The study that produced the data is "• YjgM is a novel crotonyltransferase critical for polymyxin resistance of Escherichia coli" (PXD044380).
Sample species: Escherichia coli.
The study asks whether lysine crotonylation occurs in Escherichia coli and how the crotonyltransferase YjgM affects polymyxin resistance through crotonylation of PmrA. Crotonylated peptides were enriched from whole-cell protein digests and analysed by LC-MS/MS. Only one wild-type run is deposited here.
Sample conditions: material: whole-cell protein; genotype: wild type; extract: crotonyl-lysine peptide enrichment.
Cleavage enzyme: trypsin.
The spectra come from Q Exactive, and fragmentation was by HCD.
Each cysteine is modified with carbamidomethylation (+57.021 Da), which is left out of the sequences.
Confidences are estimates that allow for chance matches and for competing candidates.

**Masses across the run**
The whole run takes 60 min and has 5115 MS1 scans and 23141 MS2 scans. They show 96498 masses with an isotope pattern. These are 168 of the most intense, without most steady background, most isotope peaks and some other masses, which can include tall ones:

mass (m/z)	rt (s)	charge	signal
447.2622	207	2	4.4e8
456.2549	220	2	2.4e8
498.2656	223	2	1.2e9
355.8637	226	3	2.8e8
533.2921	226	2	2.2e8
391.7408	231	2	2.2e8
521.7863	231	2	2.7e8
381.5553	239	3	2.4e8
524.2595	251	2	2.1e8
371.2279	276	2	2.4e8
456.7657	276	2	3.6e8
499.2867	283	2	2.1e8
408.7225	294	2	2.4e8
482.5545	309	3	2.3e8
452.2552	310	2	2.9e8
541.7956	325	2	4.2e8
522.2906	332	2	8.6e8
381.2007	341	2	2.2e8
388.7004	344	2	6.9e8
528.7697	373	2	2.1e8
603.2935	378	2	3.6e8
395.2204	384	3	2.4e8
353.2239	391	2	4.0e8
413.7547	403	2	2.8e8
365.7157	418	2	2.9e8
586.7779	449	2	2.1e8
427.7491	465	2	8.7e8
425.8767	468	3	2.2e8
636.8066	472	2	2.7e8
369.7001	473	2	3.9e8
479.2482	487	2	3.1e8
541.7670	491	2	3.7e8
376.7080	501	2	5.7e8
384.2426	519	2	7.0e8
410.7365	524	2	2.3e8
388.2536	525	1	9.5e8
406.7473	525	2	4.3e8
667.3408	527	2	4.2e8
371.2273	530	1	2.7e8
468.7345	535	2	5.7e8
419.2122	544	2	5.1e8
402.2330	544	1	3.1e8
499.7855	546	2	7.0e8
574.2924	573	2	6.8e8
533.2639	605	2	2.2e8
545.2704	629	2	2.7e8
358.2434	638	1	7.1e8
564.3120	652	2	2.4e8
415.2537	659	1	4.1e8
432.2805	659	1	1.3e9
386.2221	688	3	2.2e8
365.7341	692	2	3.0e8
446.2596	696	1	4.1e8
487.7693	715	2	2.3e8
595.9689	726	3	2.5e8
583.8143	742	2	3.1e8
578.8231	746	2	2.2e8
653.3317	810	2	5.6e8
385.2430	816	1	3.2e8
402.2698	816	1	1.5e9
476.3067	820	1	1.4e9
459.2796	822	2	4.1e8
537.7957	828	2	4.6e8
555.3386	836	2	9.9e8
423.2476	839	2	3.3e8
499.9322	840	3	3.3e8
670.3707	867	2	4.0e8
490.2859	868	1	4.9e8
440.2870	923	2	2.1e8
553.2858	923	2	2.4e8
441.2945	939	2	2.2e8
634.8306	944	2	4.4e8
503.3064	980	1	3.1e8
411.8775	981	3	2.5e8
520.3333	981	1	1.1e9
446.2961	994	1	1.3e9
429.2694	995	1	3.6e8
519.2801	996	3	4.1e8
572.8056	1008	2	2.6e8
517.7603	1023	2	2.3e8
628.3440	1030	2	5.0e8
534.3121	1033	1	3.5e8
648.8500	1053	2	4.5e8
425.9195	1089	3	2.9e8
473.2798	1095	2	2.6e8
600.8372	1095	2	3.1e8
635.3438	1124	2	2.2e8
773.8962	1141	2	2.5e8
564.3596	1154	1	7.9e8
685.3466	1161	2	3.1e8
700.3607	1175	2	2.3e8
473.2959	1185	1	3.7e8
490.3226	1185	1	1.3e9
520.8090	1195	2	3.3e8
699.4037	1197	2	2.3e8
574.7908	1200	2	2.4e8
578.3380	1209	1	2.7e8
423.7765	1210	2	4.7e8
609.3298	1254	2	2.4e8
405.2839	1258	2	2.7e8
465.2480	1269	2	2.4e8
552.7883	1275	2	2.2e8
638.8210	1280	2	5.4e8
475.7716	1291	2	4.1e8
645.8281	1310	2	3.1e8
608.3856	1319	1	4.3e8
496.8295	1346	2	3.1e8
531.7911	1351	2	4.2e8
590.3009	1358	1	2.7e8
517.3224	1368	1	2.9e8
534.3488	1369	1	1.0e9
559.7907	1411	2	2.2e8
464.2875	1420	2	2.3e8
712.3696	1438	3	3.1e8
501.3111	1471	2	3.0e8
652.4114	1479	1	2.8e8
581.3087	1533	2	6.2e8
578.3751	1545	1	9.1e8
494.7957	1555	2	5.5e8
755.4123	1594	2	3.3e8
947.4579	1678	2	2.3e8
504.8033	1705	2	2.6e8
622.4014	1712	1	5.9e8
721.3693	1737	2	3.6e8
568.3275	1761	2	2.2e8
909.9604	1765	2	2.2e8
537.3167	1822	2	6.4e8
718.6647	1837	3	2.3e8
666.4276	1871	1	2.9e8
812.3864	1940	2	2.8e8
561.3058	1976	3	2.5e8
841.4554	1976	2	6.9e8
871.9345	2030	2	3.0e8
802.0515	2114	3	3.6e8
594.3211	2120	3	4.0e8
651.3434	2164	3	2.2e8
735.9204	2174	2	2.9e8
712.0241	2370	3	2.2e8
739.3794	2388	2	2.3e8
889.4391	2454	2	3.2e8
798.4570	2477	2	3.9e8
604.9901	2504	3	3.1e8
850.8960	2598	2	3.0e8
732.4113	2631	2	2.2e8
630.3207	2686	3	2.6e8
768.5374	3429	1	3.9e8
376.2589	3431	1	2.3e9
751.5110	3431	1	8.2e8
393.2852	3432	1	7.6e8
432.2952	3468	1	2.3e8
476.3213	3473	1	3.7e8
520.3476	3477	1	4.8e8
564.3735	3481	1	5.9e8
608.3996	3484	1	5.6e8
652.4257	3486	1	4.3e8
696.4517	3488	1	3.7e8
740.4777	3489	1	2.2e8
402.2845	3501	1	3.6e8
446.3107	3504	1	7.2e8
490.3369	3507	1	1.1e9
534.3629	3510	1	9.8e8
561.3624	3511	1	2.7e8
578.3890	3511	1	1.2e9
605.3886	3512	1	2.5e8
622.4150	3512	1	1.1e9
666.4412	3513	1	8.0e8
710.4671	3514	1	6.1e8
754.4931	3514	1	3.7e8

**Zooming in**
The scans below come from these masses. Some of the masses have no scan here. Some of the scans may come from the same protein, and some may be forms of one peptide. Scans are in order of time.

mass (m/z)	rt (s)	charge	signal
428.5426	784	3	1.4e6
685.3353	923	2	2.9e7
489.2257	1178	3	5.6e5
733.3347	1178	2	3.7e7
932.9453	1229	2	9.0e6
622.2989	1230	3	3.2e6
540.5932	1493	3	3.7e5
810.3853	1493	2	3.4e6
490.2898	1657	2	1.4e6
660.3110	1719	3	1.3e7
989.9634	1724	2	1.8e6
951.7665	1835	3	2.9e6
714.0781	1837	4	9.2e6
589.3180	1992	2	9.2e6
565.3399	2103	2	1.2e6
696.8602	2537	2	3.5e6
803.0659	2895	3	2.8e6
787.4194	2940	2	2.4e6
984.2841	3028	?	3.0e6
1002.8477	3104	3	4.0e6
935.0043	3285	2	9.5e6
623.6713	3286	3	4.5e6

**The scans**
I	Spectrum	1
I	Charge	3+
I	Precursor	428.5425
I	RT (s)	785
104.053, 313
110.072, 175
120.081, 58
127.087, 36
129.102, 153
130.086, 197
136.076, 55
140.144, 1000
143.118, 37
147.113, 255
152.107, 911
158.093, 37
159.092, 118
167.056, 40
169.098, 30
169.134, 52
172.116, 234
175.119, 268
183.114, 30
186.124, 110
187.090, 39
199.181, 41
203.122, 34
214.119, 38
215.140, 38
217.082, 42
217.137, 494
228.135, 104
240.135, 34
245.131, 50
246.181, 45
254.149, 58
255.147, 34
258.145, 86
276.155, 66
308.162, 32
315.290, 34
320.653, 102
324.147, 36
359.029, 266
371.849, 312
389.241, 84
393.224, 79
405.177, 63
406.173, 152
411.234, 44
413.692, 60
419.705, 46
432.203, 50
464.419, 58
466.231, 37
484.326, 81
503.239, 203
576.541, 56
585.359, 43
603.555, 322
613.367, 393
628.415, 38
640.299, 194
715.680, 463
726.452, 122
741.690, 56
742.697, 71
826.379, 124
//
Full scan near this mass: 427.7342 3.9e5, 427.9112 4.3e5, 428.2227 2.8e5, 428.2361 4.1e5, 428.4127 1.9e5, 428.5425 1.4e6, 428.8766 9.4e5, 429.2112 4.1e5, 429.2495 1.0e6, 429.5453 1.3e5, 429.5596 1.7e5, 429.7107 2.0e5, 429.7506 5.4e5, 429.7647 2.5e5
Possible sequences:
* MLNVWHACPR 99%
Source protein: UPF0304 protein YfbU (yfbU, Q8XCV1)
Fragment ions:
217.137: a2
104.053: imm. M
175.119: y1
503.239: y4
640.299: y5
110.072: imm. H
826.379: y6
159.092: imm. W
320.653: y5++
405.177: y6-NH3++
413.692: y6++
432.203: y3
245.131: b2
158.093: y1-NH3
255.147: y2-NH3

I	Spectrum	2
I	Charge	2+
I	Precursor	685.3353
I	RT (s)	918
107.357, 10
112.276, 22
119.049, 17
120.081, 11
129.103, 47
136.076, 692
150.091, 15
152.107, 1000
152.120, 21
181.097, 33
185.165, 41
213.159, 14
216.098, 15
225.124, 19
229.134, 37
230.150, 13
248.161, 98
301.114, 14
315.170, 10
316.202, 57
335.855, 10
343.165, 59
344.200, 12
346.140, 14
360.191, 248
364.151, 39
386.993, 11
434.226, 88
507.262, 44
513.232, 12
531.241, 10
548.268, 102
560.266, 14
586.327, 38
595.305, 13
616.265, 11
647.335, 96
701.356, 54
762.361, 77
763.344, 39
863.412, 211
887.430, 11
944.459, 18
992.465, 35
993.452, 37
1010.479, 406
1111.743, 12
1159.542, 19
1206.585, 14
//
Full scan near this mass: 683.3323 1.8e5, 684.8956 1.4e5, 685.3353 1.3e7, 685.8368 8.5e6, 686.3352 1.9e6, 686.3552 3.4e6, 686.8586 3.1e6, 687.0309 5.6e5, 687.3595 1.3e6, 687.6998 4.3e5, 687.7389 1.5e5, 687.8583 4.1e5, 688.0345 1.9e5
Possible sequences:
* YK[+68.0262]FTDVNGETK 99%
Source protein: DNA-binding protein StpA (stpA, P0ACG2)
Fragment ions:
136.076: imm. Y
1010.479: y9
360.191: b2
863.412: y8
548.268: y5
248.161: y2
647.335: y6
434.226: y4
762.361: y7
343.165: b2-NH3
316.202: internal K[+68.0262]F-CO
129.103: y1-H2O
507.262: b3
364.151: internal FTD
993.452: b8
992.465: y9-H2O
346.140: internal FTD-H2O
1206.585: y10
301.114: internal NGE
230.150: y2-H2O
344.200: internal K[+68.0262]F
120.081: imm. F
531.241: y5-NH3
315.170: y6-H2O++

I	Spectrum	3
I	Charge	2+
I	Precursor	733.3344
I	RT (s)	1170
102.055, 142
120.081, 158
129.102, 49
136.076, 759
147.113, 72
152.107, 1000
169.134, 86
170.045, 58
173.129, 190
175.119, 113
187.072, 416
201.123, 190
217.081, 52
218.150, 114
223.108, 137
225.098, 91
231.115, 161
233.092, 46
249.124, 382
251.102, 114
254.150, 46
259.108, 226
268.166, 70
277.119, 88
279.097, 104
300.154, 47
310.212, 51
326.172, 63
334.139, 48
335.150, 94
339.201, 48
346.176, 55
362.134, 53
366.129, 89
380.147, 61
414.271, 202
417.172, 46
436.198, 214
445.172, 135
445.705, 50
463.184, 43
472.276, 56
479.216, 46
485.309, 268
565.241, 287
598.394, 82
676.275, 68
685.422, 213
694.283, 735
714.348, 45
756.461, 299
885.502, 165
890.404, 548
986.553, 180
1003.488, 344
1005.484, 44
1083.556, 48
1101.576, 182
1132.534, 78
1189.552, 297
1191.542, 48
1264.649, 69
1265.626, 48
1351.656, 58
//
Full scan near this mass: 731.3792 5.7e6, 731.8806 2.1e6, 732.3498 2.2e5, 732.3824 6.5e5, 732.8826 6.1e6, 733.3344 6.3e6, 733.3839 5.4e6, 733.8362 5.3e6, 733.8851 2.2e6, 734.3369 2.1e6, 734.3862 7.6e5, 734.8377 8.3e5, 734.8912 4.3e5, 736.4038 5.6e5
Possible sequences:
* EFGELK[+68.0262]EETCR 99%
Source protein: UPF0304 protein YfbU (yfbU, Q8XCV1)
Fragment ions:
694.283: y5
890.404: y6
249.124: a2
1003.488: y7
1189.552: y9
565.241: y4
259.108: b2-H2O
436.198: y3
120.081: imm. F
102.055: a1
445.172: b4-H2O
175.119: y1
335.150: y2
277.119: b2
1132.534: y8
676.275: y5-H2O
445.705: y6++
334.139: b3
300.154: internal GEL
463.184: b4

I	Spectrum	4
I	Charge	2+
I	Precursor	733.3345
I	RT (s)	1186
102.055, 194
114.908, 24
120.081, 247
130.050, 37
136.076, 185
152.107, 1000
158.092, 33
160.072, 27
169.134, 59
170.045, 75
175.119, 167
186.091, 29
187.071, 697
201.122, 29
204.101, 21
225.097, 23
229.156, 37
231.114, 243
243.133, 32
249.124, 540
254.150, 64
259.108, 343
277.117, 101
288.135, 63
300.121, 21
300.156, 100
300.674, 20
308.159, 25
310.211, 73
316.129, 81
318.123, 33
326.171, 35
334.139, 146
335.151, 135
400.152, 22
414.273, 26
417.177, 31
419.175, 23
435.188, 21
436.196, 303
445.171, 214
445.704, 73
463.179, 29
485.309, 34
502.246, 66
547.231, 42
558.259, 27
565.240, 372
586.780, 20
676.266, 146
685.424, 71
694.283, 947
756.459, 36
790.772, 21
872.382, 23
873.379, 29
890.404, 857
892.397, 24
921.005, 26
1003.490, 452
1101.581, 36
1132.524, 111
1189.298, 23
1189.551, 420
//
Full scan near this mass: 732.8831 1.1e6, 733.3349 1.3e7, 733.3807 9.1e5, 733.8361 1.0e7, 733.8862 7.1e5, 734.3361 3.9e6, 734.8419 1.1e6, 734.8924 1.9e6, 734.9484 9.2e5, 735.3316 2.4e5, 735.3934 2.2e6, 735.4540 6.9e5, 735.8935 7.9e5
The same precursor as scan 3 and at about the same time. Shared peaks include that scan's y3, y4, y5, y6, y6++, y7, y8 and y9.
Possible sequences:
* EFGELK[+68.0262]EETCR 99%
Source protein: UPF0304 protein YfbU (yfbU, Q8XCV1)
Fragment ions:
694.283: y5
890.404: y6
187.071: internal GE
249.124: a2
1003.490: y7
1189.551: y9
565.240: y4
259.108: b2-H2O
436.196: y3
120.081: imm. F
445.171: b4-H2O
102.055: a1
175.119: y1
334.139: b3
676.266: y5-H2O
335.151: y2
1132.524: y8
277.117: b2
300.156: internal GEL
316.129: b3-H2O
445.704: y6++
310.211: internal LK[+68.0262]
502.246: y7++
547.231: y4-H2O
326.171: internal K[+68.0262]E
318.123: y2-NH3
158.092: y1-NH3
243.133: internal EL
463.179: b4
873.379: y6-NH3
558.259: b5-H2O
308.159: internal K[+68.0262]E-H2O
872.382: y6-H2O
419.175: y3-NH3
435.188: a4

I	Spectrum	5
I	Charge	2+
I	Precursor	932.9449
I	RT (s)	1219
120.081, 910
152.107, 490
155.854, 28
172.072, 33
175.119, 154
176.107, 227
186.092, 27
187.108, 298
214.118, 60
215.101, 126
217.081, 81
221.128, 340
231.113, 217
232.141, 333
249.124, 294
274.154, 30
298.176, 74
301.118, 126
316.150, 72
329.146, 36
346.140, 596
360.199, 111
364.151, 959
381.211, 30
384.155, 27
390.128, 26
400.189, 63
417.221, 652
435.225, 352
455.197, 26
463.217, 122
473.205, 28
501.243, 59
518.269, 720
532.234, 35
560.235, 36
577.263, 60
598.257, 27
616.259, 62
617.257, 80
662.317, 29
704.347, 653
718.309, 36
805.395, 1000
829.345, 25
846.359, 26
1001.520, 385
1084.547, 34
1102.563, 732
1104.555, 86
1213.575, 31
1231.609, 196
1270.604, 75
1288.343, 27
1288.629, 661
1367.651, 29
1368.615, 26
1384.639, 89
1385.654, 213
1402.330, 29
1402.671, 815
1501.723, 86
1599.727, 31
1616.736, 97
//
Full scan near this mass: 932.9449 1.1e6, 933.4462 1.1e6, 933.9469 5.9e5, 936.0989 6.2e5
Possible sequences:
* FTDVNGETK[+68.0262]TWTGQGR 99%
Source protein: DNA-binding protein StpA (stpA, P0ACG2)
Fragment ions:
805.395: y7
364.151: b3
120.081: imm. F
1402.671: y12
1102.563: y9
518.269: y5
1288.629: y11
704.347: y6
417.221: y4
346.140: b3-H2O
1001.520: y8
435.225: a4
221.128: a2
232.141: y2
187.108: internal DV-CO
249.124: b2
231.113: b2-H2O
1385.654: y12-NH3
1231.609: y10
175.119: y1
215.101: internal DV
463.217: b4
360.199: y3
217.081: internal TD
617.257: b6-NH3
298.176: internal TK[+68.0262]
316.150: internal TDV
577.263: b5
214.118: internal VN
501.243: y5-NH3
329.146: internal DVN
560.235: b5-NH3
1084.547: y9-H2O
172.072: internal NG
1599.727: y14-NH3
846.359: b8-H2O

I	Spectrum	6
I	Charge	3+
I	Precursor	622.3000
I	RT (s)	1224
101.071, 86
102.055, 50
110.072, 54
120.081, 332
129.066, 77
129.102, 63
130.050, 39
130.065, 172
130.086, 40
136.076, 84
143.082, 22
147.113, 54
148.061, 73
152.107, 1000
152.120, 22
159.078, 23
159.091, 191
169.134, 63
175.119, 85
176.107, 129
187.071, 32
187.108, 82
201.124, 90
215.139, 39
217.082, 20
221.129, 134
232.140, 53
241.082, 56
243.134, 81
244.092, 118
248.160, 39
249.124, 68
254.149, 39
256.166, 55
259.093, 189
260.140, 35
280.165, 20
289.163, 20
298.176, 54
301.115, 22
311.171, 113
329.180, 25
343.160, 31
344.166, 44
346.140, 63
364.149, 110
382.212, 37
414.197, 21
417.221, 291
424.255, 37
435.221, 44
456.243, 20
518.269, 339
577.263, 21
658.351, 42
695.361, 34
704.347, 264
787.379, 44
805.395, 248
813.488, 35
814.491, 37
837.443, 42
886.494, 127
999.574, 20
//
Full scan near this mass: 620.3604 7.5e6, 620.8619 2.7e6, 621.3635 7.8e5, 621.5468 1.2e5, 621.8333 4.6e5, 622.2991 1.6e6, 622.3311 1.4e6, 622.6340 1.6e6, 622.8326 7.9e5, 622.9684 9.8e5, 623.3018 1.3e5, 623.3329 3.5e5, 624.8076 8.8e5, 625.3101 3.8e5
Same neutral mass as scan 5, at another charge and at about the same time. Recurring here: that scan's b3, b5, y1, y2, y4, y5, y6 and y7.
Possible sequences:
* FTDVNGETK[+68.0262]TWTGQGR 99%
Source protein: DNA-binding protein StpA (stpA, P0ACG2)
Fragment ions:
518.269: y5
120.081: imm. F
417.221: y4
704.347: y6
805.395: y7
159.091: imm. W
221.129: a2
364.149: b3
101.071: imm. Q
175.119: y1
249.124: b2
346.140: b3-H2O
232.140: y2
102.055: imm. E
344.166: y6-NH3++
787.379: y7-H2O
301.115: internal NGE
577.263: b5

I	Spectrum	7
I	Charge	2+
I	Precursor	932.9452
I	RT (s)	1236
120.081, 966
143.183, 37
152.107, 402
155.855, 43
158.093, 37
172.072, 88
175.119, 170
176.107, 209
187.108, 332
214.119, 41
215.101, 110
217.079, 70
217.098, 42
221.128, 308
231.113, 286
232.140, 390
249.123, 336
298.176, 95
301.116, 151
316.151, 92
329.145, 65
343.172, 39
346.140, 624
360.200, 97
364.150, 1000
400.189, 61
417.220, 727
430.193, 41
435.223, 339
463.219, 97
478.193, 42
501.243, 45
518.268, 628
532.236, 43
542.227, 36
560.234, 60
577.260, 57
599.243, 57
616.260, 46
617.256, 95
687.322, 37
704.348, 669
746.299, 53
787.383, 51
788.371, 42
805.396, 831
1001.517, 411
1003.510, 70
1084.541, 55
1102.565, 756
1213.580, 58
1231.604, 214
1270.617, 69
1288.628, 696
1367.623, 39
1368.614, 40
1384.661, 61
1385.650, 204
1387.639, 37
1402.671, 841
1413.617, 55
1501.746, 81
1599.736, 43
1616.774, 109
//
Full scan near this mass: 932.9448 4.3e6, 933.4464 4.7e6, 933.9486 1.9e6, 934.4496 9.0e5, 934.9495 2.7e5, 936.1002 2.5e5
The same precursor as scan 5 and at about the same time. Shared peaks include that scan's y5, y6, y7, y8, y9, y10, y11 and y12.
Possible sequences:
* FTDVNGETK[+68.0262]TWTGQGR 99%
Source protein: DNA-binding protein StpA (stpA, P0ACG2)
Fragment ions:
364.150: b3
120.081: imm. F
1402.671: y12
805.396: y7
1102.565: y9
417.220: y4
1288.628: y11
704.348: y6
518.268: y5
346.140: b3-H2O
1001.517: y8
232.140: y2
435.223: a4
249.123: b2
187.108: internal DV-CO
221.128: a2
231.113: b2-H2O
1231.604: y10
1385.650: y12-NH3
175.119: y1
301.116: internal NGE
215.101: internal DV
1616.774: y14
463.219: b4
360.200: y3
298.176: internal TK[+68.0262]
617.256: b6-NH3
316.151: internal TDV
172.072: internal NG
1501.746: y13
1270.617: y11-H2O
329.145: internal DVN
1384.661: y12-H2O
400.189: y4-NH3
560.234: b5-NH3
577.260: b5
746.299: b7-NH3
787.383: y7-H2O
501.243: y5-NH3
1599.736: y14-NH3
788.371: y7-NH3
214.119: internal VN
430.193: internal TDVN
343.172: y3-NH3
158.093: y1-NH3
687.322: y6-NH3

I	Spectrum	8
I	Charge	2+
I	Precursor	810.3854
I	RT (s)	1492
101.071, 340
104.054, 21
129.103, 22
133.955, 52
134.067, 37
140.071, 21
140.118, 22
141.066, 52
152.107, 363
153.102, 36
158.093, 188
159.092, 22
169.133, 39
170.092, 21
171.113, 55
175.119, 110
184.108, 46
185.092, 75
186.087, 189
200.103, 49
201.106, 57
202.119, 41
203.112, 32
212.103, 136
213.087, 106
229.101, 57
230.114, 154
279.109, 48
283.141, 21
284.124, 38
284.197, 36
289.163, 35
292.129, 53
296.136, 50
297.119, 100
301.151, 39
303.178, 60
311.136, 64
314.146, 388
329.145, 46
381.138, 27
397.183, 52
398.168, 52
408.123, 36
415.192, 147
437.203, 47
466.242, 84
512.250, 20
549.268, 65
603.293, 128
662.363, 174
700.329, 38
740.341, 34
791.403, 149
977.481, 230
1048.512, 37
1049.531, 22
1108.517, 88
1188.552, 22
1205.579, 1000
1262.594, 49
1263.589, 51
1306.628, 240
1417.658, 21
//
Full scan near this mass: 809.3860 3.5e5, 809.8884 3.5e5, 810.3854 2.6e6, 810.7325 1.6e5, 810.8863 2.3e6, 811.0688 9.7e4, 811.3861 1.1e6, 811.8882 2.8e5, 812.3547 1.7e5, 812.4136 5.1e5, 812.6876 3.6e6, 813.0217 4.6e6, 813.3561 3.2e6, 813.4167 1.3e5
Possible sequences:
* NAQTPMWEK[+68.0262]YQR 90%
Source protein: UPF0304 protein YfbU (yfbU, Q8XCV1)
Fragment ions:
1205.579: y8
314.146: b3
101.071: imm. Q
1306.628: y9
977.481: y6
186.087: b2
158.093: a2
662.363: y4
230.114: internal QT
791.403: y5
415.192: b4
212.103: internal QT-H2O
603.293: y8++
175.119: y1
297.119: b3-NH3
1108.517: y7
466.242: y3
303.178: y2
201.106: internal PM-CO
229.101: internal PM
292.129: internal YQ
397.183: b4-H2O
398.168: b4-NH3
296.136: b3-H2O
200.103: internal AQ
202.119: internal QT-CO
301.151: internal AQT
740.341: internal PMWEK[+68.0262]
159.092: imm. W
1188.552: y8-NH3
104.054: imm. M
1417.658: y10-NH3
283.141: internal AQT-H2O
512.250: b5

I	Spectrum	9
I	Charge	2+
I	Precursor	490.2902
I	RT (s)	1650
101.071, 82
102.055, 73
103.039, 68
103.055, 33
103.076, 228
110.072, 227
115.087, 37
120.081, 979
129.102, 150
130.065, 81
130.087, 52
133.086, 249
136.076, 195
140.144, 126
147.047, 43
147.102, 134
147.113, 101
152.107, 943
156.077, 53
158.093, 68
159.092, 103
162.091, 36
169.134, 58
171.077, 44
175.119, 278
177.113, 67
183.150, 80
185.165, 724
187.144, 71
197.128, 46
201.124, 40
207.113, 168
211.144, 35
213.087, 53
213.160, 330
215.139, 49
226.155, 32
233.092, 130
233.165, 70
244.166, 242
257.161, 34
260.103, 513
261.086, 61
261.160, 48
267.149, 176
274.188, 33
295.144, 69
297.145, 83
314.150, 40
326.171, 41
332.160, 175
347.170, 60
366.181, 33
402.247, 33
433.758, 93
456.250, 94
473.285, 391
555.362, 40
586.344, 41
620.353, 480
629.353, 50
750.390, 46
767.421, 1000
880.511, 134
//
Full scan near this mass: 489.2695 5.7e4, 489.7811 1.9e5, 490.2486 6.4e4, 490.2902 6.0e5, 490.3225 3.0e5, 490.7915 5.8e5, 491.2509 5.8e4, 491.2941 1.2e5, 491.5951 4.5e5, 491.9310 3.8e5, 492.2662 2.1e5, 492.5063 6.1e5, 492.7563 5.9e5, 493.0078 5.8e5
Possible sequences:
* VLFFAQVR 99%
Source protein: Molybdopterin synthase sulfur carrier subunit (moaD, P30748)
Fragment ions:
767.421: y6
120.081: imm. F
185.165: a2
620.353: y5
473.285: y4
213.160: b2
175.119: y1
267.149: internal FF-CO
880.511: y7
101.071: imm. Q
233.165: internal LF-CO
295.144: internal FF
158.093: y1-NH3
347.170: internal FAQ
261.160: internal LF
750.390: y6-NH3
257.161: y2-NH3
366.181: internal FFA
402.247: y3
274.188: y2

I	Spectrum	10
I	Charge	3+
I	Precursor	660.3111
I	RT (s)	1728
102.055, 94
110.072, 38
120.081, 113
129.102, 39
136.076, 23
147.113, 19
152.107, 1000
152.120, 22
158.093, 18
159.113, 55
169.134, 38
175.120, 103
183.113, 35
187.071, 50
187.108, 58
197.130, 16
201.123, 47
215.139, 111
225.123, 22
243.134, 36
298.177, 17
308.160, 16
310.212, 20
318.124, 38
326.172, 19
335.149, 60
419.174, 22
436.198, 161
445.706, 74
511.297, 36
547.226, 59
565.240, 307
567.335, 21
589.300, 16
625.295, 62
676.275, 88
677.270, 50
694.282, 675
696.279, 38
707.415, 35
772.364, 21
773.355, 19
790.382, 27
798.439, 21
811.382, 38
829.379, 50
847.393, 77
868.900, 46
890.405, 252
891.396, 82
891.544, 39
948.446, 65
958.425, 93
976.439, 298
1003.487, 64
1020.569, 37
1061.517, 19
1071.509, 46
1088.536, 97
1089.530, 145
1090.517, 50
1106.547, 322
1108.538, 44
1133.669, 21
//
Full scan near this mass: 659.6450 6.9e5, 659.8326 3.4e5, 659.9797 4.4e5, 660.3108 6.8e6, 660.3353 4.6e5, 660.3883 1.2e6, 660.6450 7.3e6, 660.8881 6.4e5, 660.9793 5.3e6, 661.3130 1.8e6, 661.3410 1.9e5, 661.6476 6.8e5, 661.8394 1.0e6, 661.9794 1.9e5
Relative to scan 4, the neutral mass is about 513.26 Da heavier. Recurring here: that scan's y1, y2, y3, y4, y5, y6, y6++ and y7. Shifted by that mass: that scan's b3 to 847.393 (b7 here), b4 to 976.439 (b8 here).
Possible sequences:
* ELDREFGELK[+68.0262]EETCR 99%
Source protein: UPF0304 protein YfbU (yfbU, Q8XCV1)
Fragment ions:
694.282: y5
565.240: y4
976.439: b8
890.405: y6
436.198: y3
1089.530: b9
120.081: imm. F
215.139: a2
175.120: y1
102.055: a1
958.425: b8-H2O
676.275: y5-H2O
847.393: b7
445.706: y6++
948.446: a8
1003.487: y7
625.295: b5-H2O
335.149: y2
547.226: y4-H2O
187.071: internal GE
829.379: b7-H2O
1071.509: b9-H2O
868.900: y13++
811.382: y12++
318.124: y2-NH3
243.134: b2
419.174: y3-NH3
225.123: b2-H2O
772.364: b12++
310.212: internal LK[+68.0262]
326.172: internal K[+68.0262]E
158.093: y1-NH3
298.177: internal K[+68.0262]E-CO
308.160: internal K[+68.0262]E-H2O

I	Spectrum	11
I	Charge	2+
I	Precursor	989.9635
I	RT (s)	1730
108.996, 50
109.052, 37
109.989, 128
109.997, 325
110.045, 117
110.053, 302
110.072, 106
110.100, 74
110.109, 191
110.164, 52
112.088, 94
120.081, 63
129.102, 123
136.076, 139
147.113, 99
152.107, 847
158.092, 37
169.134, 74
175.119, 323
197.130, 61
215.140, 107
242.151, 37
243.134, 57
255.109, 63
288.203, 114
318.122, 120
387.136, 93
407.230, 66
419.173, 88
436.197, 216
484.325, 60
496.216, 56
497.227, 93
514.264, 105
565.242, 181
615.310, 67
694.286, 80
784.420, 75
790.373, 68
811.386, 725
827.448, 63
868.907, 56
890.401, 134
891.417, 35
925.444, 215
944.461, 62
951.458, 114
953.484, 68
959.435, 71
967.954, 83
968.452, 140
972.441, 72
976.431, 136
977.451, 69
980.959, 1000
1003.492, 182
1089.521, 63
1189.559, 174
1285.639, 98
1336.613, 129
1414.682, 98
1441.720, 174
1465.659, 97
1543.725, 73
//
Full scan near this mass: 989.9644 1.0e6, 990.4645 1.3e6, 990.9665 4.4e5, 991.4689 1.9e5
Same neutral mass as scan 10, in a different charge state and at about the same time. Recurring here: scan 10's y1, y3, y4, y5, y6, y7, y12++ and y13++.
Possible sequences:
* ELDREFGELK[+68.0262]EETCR 99%
Source protein: UPF0304 protein YfbU (yfbU, Q8XCV1)
Fragment ions:
980.959: precursor-H2O++
811.386: y12++
175.119: y1
436.197: y3
925.444: y14++
1003.492: y7
565.242: y4
1189.559: y9
976.431: b8
890.401: y6
1336.613: y10
318.122: y2-NH3
215.140: a2
514.264: b4
1414.682: b11
1285.639: b10
1465.659: y11
112.088: imm. R-NH3
497.227: b4-NH3
419.173: y3-NH3
694.286: y5
1543.725: b12
790.373: b6
1089.521: b9
120.081: imm. F
243.134: b2
868.907: y13++
158.092: y1-NH3

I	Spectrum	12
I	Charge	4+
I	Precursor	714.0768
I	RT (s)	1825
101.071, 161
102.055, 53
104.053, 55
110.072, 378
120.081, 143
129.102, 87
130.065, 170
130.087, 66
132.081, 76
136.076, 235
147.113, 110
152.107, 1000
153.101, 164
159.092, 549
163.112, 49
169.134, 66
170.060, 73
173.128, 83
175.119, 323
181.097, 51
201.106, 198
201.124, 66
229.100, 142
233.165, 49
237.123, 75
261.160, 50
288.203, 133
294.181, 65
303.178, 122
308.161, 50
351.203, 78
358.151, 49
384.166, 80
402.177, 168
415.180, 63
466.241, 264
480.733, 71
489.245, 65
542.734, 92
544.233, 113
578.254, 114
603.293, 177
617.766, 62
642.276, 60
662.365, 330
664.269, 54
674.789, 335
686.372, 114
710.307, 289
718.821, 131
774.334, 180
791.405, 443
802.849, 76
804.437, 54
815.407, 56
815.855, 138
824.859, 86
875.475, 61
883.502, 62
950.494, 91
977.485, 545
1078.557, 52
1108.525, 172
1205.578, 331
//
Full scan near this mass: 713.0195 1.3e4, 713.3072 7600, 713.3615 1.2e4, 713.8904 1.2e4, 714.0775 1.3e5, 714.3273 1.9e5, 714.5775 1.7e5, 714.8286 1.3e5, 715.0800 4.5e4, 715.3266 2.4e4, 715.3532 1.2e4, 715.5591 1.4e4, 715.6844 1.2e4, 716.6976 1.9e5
Compared with scan 8, this peptide measures about 1233.52 Da heavier. Recurring here: scan 8's y2, y3, y4, y5, y6, y7, y8 and y8++.
Possible sequences:
* YTHFDAGTHGFNAQTPMWEK[+68.0262]YQR 99%
Source protein: UPF0304 protein YfbU (yfbU, Q8XCV1)
Fragment ions:
159.092: imm. W
977.485: y6
791.405: y5
110.072: imm. H
674.789: b12++
1205.578: y8
662.365: y4
175.119: y1
710.307: b13++
466.241: y3
136.076: imm. Y
201.106: internal PM-CO
774.334: b14++
603.293: y8++
1108.525: y7
402.177: b3
101.071: imm. Q
120.081: imm. F
229.100: internal PM
815.855: b15-H2O++
303.178: y2
544.233: b10++
824.859: b15++
384.166: b3-H2O
237.123: a2
480.733: y6-NH3++
489.245: y6++
415.180: internal PMW
617.766: b11++
104.053: imm. M
664.269: b5
102.055: imm. E

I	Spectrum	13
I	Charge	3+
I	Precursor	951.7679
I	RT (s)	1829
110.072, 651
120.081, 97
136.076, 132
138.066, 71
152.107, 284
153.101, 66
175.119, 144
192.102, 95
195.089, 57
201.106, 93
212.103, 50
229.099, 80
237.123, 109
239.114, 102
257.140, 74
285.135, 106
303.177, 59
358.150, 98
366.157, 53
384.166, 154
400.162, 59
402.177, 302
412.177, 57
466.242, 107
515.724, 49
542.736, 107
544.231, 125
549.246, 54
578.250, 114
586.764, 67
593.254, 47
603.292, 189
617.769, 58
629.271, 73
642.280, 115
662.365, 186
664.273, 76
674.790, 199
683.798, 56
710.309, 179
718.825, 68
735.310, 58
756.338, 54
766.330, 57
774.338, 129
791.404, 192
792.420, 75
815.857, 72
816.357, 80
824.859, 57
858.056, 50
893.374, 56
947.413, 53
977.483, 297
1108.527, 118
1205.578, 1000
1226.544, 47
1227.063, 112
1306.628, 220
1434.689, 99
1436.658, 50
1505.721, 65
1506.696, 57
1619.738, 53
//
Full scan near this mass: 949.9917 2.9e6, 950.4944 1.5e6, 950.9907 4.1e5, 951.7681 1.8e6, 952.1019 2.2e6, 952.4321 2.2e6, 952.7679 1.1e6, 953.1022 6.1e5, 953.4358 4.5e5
The same neutral mass as scan 12, at another charge and at about the same time. The peaks in common include scan 12's y2, y3, y4, y5, y6, y7, y8 and y8++.
Possible sequences:
* YTHFDAGTHGFNAQTPMWEK[+68.0262]YQR 99%
Source protein: UPF0304 protein YfbU (yfbU, Q8XCV1)
Fragment ions:
1205.578: y8
110.072: imm. H
402.177: b3
977.483: y6
1306.628: y9
674.790: b12++
791.404: y5
603.292: y8++
662.365: y4
710.309: b13++
384.166: b3-H2O
175.119: y1
136.076: imm. Y
774.338: b14++
544.231: b10++
1108.527: y7
237.123: a2
466.242: y3
285.135: internal HF
239.114: internal TH
1434.689: y10
120.081: imm. F
201.106: internal PM-CO
229.099: internal PM
816.357: b15-H2O++ 13C
664.273: b5
257.140: internal HF-CO
815.857: b15-H2O++
1505.721: y11
303.177: y2
400.162: internal HFD
617.769: b11++
735.310: b6
824.859: b15++
195.089: internal HG
893.374: b8
549.246: b4
515.724: b9++

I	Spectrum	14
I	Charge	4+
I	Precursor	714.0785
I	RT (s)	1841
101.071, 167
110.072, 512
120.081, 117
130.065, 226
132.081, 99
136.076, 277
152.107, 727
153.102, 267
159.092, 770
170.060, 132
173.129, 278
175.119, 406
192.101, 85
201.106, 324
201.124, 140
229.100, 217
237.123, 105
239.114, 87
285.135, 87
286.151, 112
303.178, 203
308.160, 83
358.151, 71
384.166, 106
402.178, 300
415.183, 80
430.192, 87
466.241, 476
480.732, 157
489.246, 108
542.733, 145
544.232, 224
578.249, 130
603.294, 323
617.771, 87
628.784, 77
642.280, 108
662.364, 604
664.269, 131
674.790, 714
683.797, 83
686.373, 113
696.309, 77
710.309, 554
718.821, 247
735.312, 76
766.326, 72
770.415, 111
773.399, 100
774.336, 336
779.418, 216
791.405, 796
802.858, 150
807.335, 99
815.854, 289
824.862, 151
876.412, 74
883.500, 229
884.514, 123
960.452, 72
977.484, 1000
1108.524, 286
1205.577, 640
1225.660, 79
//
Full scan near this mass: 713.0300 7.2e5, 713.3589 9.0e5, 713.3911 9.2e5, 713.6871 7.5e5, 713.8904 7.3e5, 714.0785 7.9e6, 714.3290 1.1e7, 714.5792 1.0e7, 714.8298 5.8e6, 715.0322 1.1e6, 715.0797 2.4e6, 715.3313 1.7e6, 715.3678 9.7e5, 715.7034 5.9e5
Same neutral mass as scan 13, in a different charge state and at about the same time. The peaks in common include scan 13's y2, y3, y4, y5, y6, y7, y8 and y8++.
Possible sequences:
* YTHFDAGTHGFNAQTPMWEK[+68.0262]YQR 99%
Source protein: UPF0304 protein YfbU (yfbU, Q8XCV1)
Fragment ions:
977.484: y6
791.405: y5
159.092: imm. W
674.790: b12++
1205.577: y8
662.364: y4
710.309: b13++
110.072: imm. H
466.241: y3
175.119: y1
774.336: b14++
201.106: internal PM-CO
603.294: y8++
402.178: b3
815.854: b15-H2O++
1108.524: y7
136.076: imm. Y
544.232: b10++
229.100: internal PM
303.178: y2
101.071: imm. Q
480.732: y6-NH3++
824.862: b15++
664.269: b5
120.081: imm. F
286.151: y2-NH3
489.246: y6++
384.166: b3-H2O
237.123: a2
773.399: y5-H2O
617.771: b11++
239.114: internal TH
285.135: internal HF
415.183: internal PMW
735.312: b6
960.452: y6-NH3

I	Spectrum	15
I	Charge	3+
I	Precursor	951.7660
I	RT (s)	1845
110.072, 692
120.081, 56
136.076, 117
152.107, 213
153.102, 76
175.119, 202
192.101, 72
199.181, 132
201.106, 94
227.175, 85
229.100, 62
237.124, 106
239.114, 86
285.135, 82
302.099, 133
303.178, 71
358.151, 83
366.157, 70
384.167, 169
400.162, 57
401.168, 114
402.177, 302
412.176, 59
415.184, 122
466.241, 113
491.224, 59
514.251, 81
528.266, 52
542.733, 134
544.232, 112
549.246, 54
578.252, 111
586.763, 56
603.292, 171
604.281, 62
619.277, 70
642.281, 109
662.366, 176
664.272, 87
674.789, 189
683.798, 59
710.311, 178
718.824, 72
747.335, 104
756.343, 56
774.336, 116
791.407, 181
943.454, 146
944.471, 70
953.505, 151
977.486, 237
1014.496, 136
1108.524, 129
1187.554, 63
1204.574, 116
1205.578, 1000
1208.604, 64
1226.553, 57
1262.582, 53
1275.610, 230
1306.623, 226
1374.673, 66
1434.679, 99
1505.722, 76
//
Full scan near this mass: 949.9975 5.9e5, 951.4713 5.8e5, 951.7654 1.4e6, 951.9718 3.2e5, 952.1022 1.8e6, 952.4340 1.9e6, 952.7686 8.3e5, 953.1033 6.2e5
The same neutral mass as scan 12, at another charge and at about the same time. Recurring here: scan 12's y2, y3, y4, y5, y6, y7, y8 and y8++.
Possible sequences:
* YTHFDAGTHGFNAQTPMWEK[+68.0262]YQR 99%
Source protein: UPF0304 protein YfbU (yfbU, Q8XCV1)
Fragment ions:
1205.578: y8
110.072: imm. H
402.177: b3
977.486: y6
1306.623: y9
175.119: y1
674.789: b12++
791.407: y5
710.311: b13++
662.366: y4
603.292: y8++
384.167: b3-H2O
1108.524: y7
136.076: imm. Y
774.336: b14++
466.241: y3
544.232: b10++
237.124: a2
1434.679: y10
201.106: internal PM-CO
664.272: b5
239.114: internal TH
285.135: internal HF
1505.722: y11
303.178: y2
229.100: internal PM
1226.553: y20++
400.162: internal HFD
120.081: imm. F
549.246: b4

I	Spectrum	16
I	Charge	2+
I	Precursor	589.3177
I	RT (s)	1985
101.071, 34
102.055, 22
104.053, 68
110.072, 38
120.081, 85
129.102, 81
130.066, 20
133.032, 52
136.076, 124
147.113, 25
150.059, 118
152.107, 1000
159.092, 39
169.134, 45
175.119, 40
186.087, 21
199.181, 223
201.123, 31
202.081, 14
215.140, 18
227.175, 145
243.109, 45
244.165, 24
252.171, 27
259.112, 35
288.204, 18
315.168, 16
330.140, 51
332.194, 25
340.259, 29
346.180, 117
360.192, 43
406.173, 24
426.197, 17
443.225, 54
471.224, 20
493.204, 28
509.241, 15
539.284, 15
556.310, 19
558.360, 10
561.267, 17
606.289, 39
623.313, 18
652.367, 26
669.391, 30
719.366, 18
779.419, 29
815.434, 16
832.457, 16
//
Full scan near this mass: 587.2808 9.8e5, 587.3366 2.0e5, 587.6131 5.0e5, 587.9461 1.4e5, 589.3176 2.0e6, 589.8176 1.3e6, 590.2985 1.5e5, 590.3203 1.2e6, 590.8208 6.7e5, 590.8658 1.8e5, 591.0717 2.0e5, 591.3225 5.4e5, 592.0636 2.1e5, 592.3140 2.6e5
Possible sequences:
* LILSNQYK[+68.0262]M 90%
Source protein: UPF0304 protein YfbU (yfbU, Q8XCV1)
Fragment ions:
199.181: a2
227.175: b2
136.076: imm. Y
150.059: y1
346.180: y2
104.053: imm. M
443.225: internal LSNQ
330.140: internal SNQ
101.071: imm. Q
669.391: b6
340.259: b3
493.204: internal SNQY
652.367: b6-NH3
406.173: internal NQY
832.457: b7
315.168: internal LSN
815.434: b7-NH3
509.241: y3

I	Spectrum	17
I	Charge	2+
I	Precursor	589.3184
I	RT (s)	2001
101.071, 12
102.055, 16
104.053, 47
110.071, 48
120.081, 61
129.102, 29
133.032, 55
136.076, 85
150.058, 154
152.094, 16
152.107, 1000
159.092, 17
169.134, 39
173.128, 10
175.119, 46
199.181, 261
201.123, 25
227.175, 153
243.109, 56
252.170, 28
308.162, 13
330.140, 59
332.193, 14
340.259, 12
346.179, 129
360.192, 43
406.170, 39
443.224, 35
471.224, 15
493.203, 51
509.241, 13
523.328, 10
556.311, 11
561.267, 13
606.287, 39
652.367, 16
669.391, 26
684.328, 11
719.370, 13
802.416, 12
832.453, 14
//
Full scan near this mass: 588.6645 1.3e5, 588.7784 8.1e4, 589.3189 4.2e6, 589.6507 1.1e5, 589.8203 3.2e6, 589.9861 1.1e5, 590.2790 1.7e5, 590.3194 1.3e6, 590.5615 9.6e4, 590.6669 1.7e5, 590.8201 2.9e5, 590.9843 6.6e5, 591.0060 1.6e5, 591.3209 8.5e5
Same precursor as scan 16 and at about the same time. Recurring here: that scan's b2, b3, b6, b7, y1, y2 and y3.
Possible sequences:
* LILSNQYK[+68.0262]M 90%
Source protein: UPF0304 protein YfbU (yfbU, Q8XCV1)
Fragment ions:
199.181: a2
150.058: y1
227.175: b2
346.179: y2
136.076: imm. Y
330.140: internal SNQ
493.203: internal SNQY
104.053: imm. M
406.170: internal NQY
443.224: internal LSNQ
669.391: b6
652.367: b6-NH3
832.453: b7
509.241: y3
101.071: imm. Q
340.259: b3
523.328: b5-H2O

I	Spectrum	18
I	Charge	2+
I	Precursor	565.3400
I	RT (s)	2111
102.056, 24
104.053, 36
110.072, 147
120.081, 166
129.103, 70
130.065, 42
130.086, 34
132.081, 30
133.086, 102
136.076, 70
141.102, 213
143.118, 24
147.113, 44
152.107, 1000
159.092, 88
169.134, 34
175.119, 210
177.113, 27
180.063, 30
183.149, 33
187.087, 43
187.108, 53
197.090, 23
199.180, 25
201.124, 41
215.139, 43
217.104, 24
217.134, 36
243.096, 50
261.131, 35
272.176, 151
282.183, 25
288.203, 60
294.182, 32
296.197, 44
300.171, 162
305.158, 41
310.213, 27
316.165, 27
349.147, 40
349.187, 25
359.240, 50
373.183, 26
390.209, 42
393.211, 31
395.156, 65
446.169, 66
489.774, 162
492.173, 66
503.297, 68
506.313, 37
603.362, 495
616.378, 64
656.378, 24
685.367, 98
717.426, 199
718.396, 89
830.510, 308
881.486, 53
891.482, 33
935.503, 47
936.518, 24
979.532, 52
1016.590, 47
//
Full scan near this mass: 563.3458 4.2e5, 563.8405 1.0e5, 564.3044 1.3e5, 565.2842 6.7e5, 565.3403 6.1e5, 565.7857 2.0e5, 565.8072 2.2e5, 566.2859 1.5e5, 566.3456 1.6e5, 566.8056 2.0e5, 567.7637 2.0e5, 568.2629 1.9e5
Possible sequences:
* IWLTLISQR 99%
Source protein: Inner membrane protein YeeR (yeeR, P76361)
Fragment ions:
830.510: y7
175.119: y1
717.426: y6
300.171: b2
272.176: a2
159.092: imm. W
503.297: y4
616.378: y5
1016.590: y8
390.209: y3
373.183: y3-NH3

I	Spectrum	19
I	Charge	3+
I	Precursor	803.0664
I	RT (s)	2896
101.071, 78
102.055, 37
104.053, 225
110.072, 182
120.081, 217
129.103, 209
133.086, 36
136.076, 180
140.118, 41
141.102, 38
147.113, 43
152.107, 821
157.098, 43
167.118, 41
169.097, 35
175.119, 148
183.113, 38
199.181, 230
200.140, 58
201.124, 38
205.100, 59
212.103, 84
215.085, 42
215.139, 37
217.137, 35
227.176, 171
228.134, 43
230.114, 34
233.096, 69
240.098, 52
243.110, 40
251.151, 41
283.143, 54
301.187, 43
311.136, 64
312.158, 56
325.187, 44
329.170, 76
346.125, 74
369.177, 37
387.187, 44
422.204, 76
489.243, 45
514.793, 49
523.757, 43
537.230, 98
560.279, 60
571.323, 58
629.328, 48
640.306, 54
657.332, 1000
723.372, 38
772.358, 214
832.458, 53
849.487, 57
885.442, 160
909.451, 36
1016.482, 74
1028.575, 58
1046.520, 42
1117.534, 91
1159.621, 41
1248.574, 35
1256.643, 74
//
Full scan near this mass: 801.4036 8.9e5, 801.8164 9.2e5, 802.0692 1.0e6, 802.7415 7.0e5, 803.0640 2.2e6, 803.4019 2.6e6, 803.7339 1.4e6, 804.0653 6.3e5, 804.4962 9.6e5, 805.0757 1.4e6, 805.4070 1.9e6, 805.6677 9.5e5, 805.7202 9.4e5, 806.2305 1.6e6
Possible sequences:
* LILSNQYK[+68.0262]MMTMLDPANAER 99%
Source protein: UPF0304 protein YfbU (yfbU, Q8XCV1)
Fragment ions:
657.332: y6
199.181: a2
104.053: imm. M
772.358: y7
136.076: imm. Y
227.176: b2
885.442: y8
175.119: y1
1117.534: y10
101.071: imm. Q
329.170: y6++
1016.482: y9
233.096: internal MT
560.279: y5
205.100: internal MT-CO
1028.575: b8
283.143: internal PAN
640.306: y6-NH3
832.458: b7
514.793: b8++
489.243: y4
215.085: internal MT-H2O
1159.621: b9
243.110: internal NQ
141.102: internal PA-CO
201.124: internal LS
183.113: internal LS-H2O
102.055: imm. E
169.097: internal PA
1248.574: y11

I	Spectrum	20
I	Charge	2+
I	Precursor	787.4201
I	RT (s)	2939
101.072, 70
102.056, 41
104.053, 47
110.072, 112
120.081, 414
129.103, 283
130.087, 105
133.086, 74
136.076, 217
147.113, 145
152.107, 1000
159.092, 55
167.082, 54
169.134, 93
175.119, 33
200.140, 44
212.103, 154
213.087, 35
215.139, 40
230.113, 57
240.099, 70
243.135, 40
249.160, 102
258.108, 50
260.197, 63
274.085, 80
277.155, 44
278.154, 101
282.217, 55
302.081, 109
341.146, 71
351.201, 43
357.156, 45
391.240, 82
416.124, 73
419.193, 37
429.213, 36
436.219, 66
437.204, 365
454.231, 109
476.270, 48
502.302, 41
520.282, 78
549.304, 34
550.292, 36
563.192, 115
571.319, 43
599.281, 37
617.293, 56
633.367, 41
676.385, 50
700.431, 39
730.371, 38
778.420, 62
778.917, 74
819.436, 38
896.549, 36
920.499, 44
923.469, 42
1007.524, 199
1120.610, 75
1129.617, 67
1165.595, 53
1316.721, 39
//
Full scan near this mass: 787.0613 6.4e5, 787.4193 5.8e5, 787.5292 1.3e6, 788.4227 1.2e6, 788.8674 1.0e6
Possible sequences:
* QEK[+68.0262]ISTWLELMK 99%
Source protein: DNA-binding protein StpA (stpA, P0ACG2)
Fragment ions:
437.204: b3-NH3
129.103: y1-H2O
1007.524: y8
147.113: y1
454.231: b3
130.087: y1-NH3
278.154: y2
391.240: y3
520.282: y4
1120.610: y9
778.917: precursor-H2O++ 13C
101.072: a1
240.099: b2-H2O
436.219: b3-H2O
778.420: precursor-H2O++
230.113: a2
159.092: imm. W
1165.595: b9-H2O
258.108: b2
104.053: imm. M
920.499: y7
923.469: b7-H2O
102.056: imm. E
633.367: y5
1316.721: y10
819.436: y6
429.213: internal WLE
550.292: b4-NH3
549.304: b4-H2O

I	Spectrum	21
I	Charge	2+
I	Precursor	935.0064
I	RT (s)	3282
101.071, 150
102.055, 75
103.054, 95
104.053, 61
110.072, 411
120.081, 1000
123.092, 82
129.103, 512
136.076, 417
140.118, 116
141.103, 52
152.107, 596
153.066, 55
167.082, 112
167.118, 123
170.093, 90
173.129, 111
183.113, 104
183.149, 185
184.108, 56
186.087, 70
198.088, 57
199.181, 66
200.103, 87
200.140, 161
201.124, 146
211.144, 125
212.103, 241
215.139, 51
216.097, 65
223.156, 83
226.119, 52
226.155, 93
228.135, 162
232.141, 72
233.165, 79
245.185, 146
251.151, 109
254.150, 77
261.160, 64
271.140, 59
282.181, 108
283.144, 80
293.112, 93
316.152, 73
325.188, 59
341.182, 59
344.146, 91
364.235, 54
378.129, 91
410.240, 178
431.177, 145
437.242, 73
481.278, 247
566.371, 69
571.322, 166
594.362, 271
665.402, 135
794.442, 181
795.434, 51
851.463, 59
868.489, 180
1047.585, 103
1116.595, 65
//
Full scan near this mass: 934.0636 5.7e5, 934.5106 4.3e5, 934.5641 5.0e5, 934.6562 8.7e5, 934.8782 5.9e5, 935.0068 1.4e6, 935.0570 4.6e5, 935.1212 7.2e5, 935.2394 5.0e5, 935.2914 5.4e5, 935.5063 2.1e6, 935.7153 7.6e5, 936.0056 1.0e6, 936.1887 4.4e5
Possible sequences:
* PIAQALAEGK[+68.0262]SLDDFLI 90%
Source protein: DNA-binding protein StpA (stpA, P0ACG2)
Fragment ions:
120.081: imm. F
594.362: b6
481.278: b5
183.149: a2
794.442: b8
410.240: b4
101.071: imm. Q
245.185: y2
431.177: internal SLDD
665.402: b7
211.144: b2
282.181: b3
1047.585: b10
378.129: internal DDF
344.146: internal LDD
102.055: imm. E
316.152: internal SLD
851.463: b9
271.140: internal AQA
341.182: internal GK[+68.0262]S

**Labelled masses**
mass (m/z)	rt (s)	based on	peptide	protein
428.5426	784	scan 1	MLNVWHACPR	yfbU
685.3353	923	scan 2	YK[+68.0262]FTDVNGETK	stpA
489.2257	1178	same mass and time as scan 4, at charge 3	EFGELK[+68.0262]EETCR	yfbU
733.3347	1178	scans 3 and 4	EFGELK[+68.0262]EETCR	yfbU
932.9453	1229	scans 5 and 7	FTDVNGETK[+68.0262]TWTGQGR	stpA
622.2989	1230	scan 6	FTDVNGETK[+68.0262]TWTGQGR	stpA
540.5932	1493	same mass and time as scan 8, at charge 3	NAQTPMWEK[+68.0262]YQR	yfbU
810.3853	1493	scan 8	NAQTPMWEK[+68.0262]YQR	yfbU
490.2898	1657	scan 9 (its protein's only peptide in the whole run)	VLFFAQVR	moaD (rests on one peptide)
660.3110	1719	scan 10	ELDREFGELK[+68.0262]EETCR	yfbU
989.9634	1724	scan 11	ELDREFGELK[+68.0262]EETCR	yfbU
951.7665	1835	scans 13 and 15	YTHFDAGTHGFNAQTPMWEK[+68.0262]YQR	yfbU
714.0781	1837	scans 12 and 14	YTHFDAGTHGFNAQTPMWEK[+68.0262]YQR	yfbU
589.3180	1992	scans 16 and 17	LILSNQYK[+68.0262]M	yfbU
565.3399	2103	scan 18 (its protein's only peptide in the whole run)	IWLTLISQR	yeeR (rests on one peptide)
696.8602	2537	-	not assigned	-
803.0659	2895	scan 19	LILSNQYK[+68.0262]MMTMLDPANAER	yfbU
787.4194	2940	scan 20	QEK[+68.0262]ISTWLELMK	stpA
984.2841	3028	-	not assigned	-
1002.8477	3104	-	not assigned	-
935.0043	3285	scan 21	PIAQALAEGK[+68.0262]SLDDFLI	stpA
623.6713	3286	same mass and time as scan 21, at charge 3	PIAQALAEGK[+68.0262]SLDDFLI	stpA

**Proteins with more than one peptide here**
- Scans 1, 3, 4, 8, 10, 11, 12, 13, 14, 15, 16, 17 and 19: 7 peptides of UPF0304 protein YfbU (yfbU, Q8XCV1). These scans cover residues 9-28, 46-60 and 117-149 of its 164 residues.
- Scans 2, 5, 6, 7, 20 and 21: 4 peptides of DNA-binding protein StpA (stpA, P0ACG2). These scans cover residues 55-66, 97-114 and 118-134 of its 134 residues.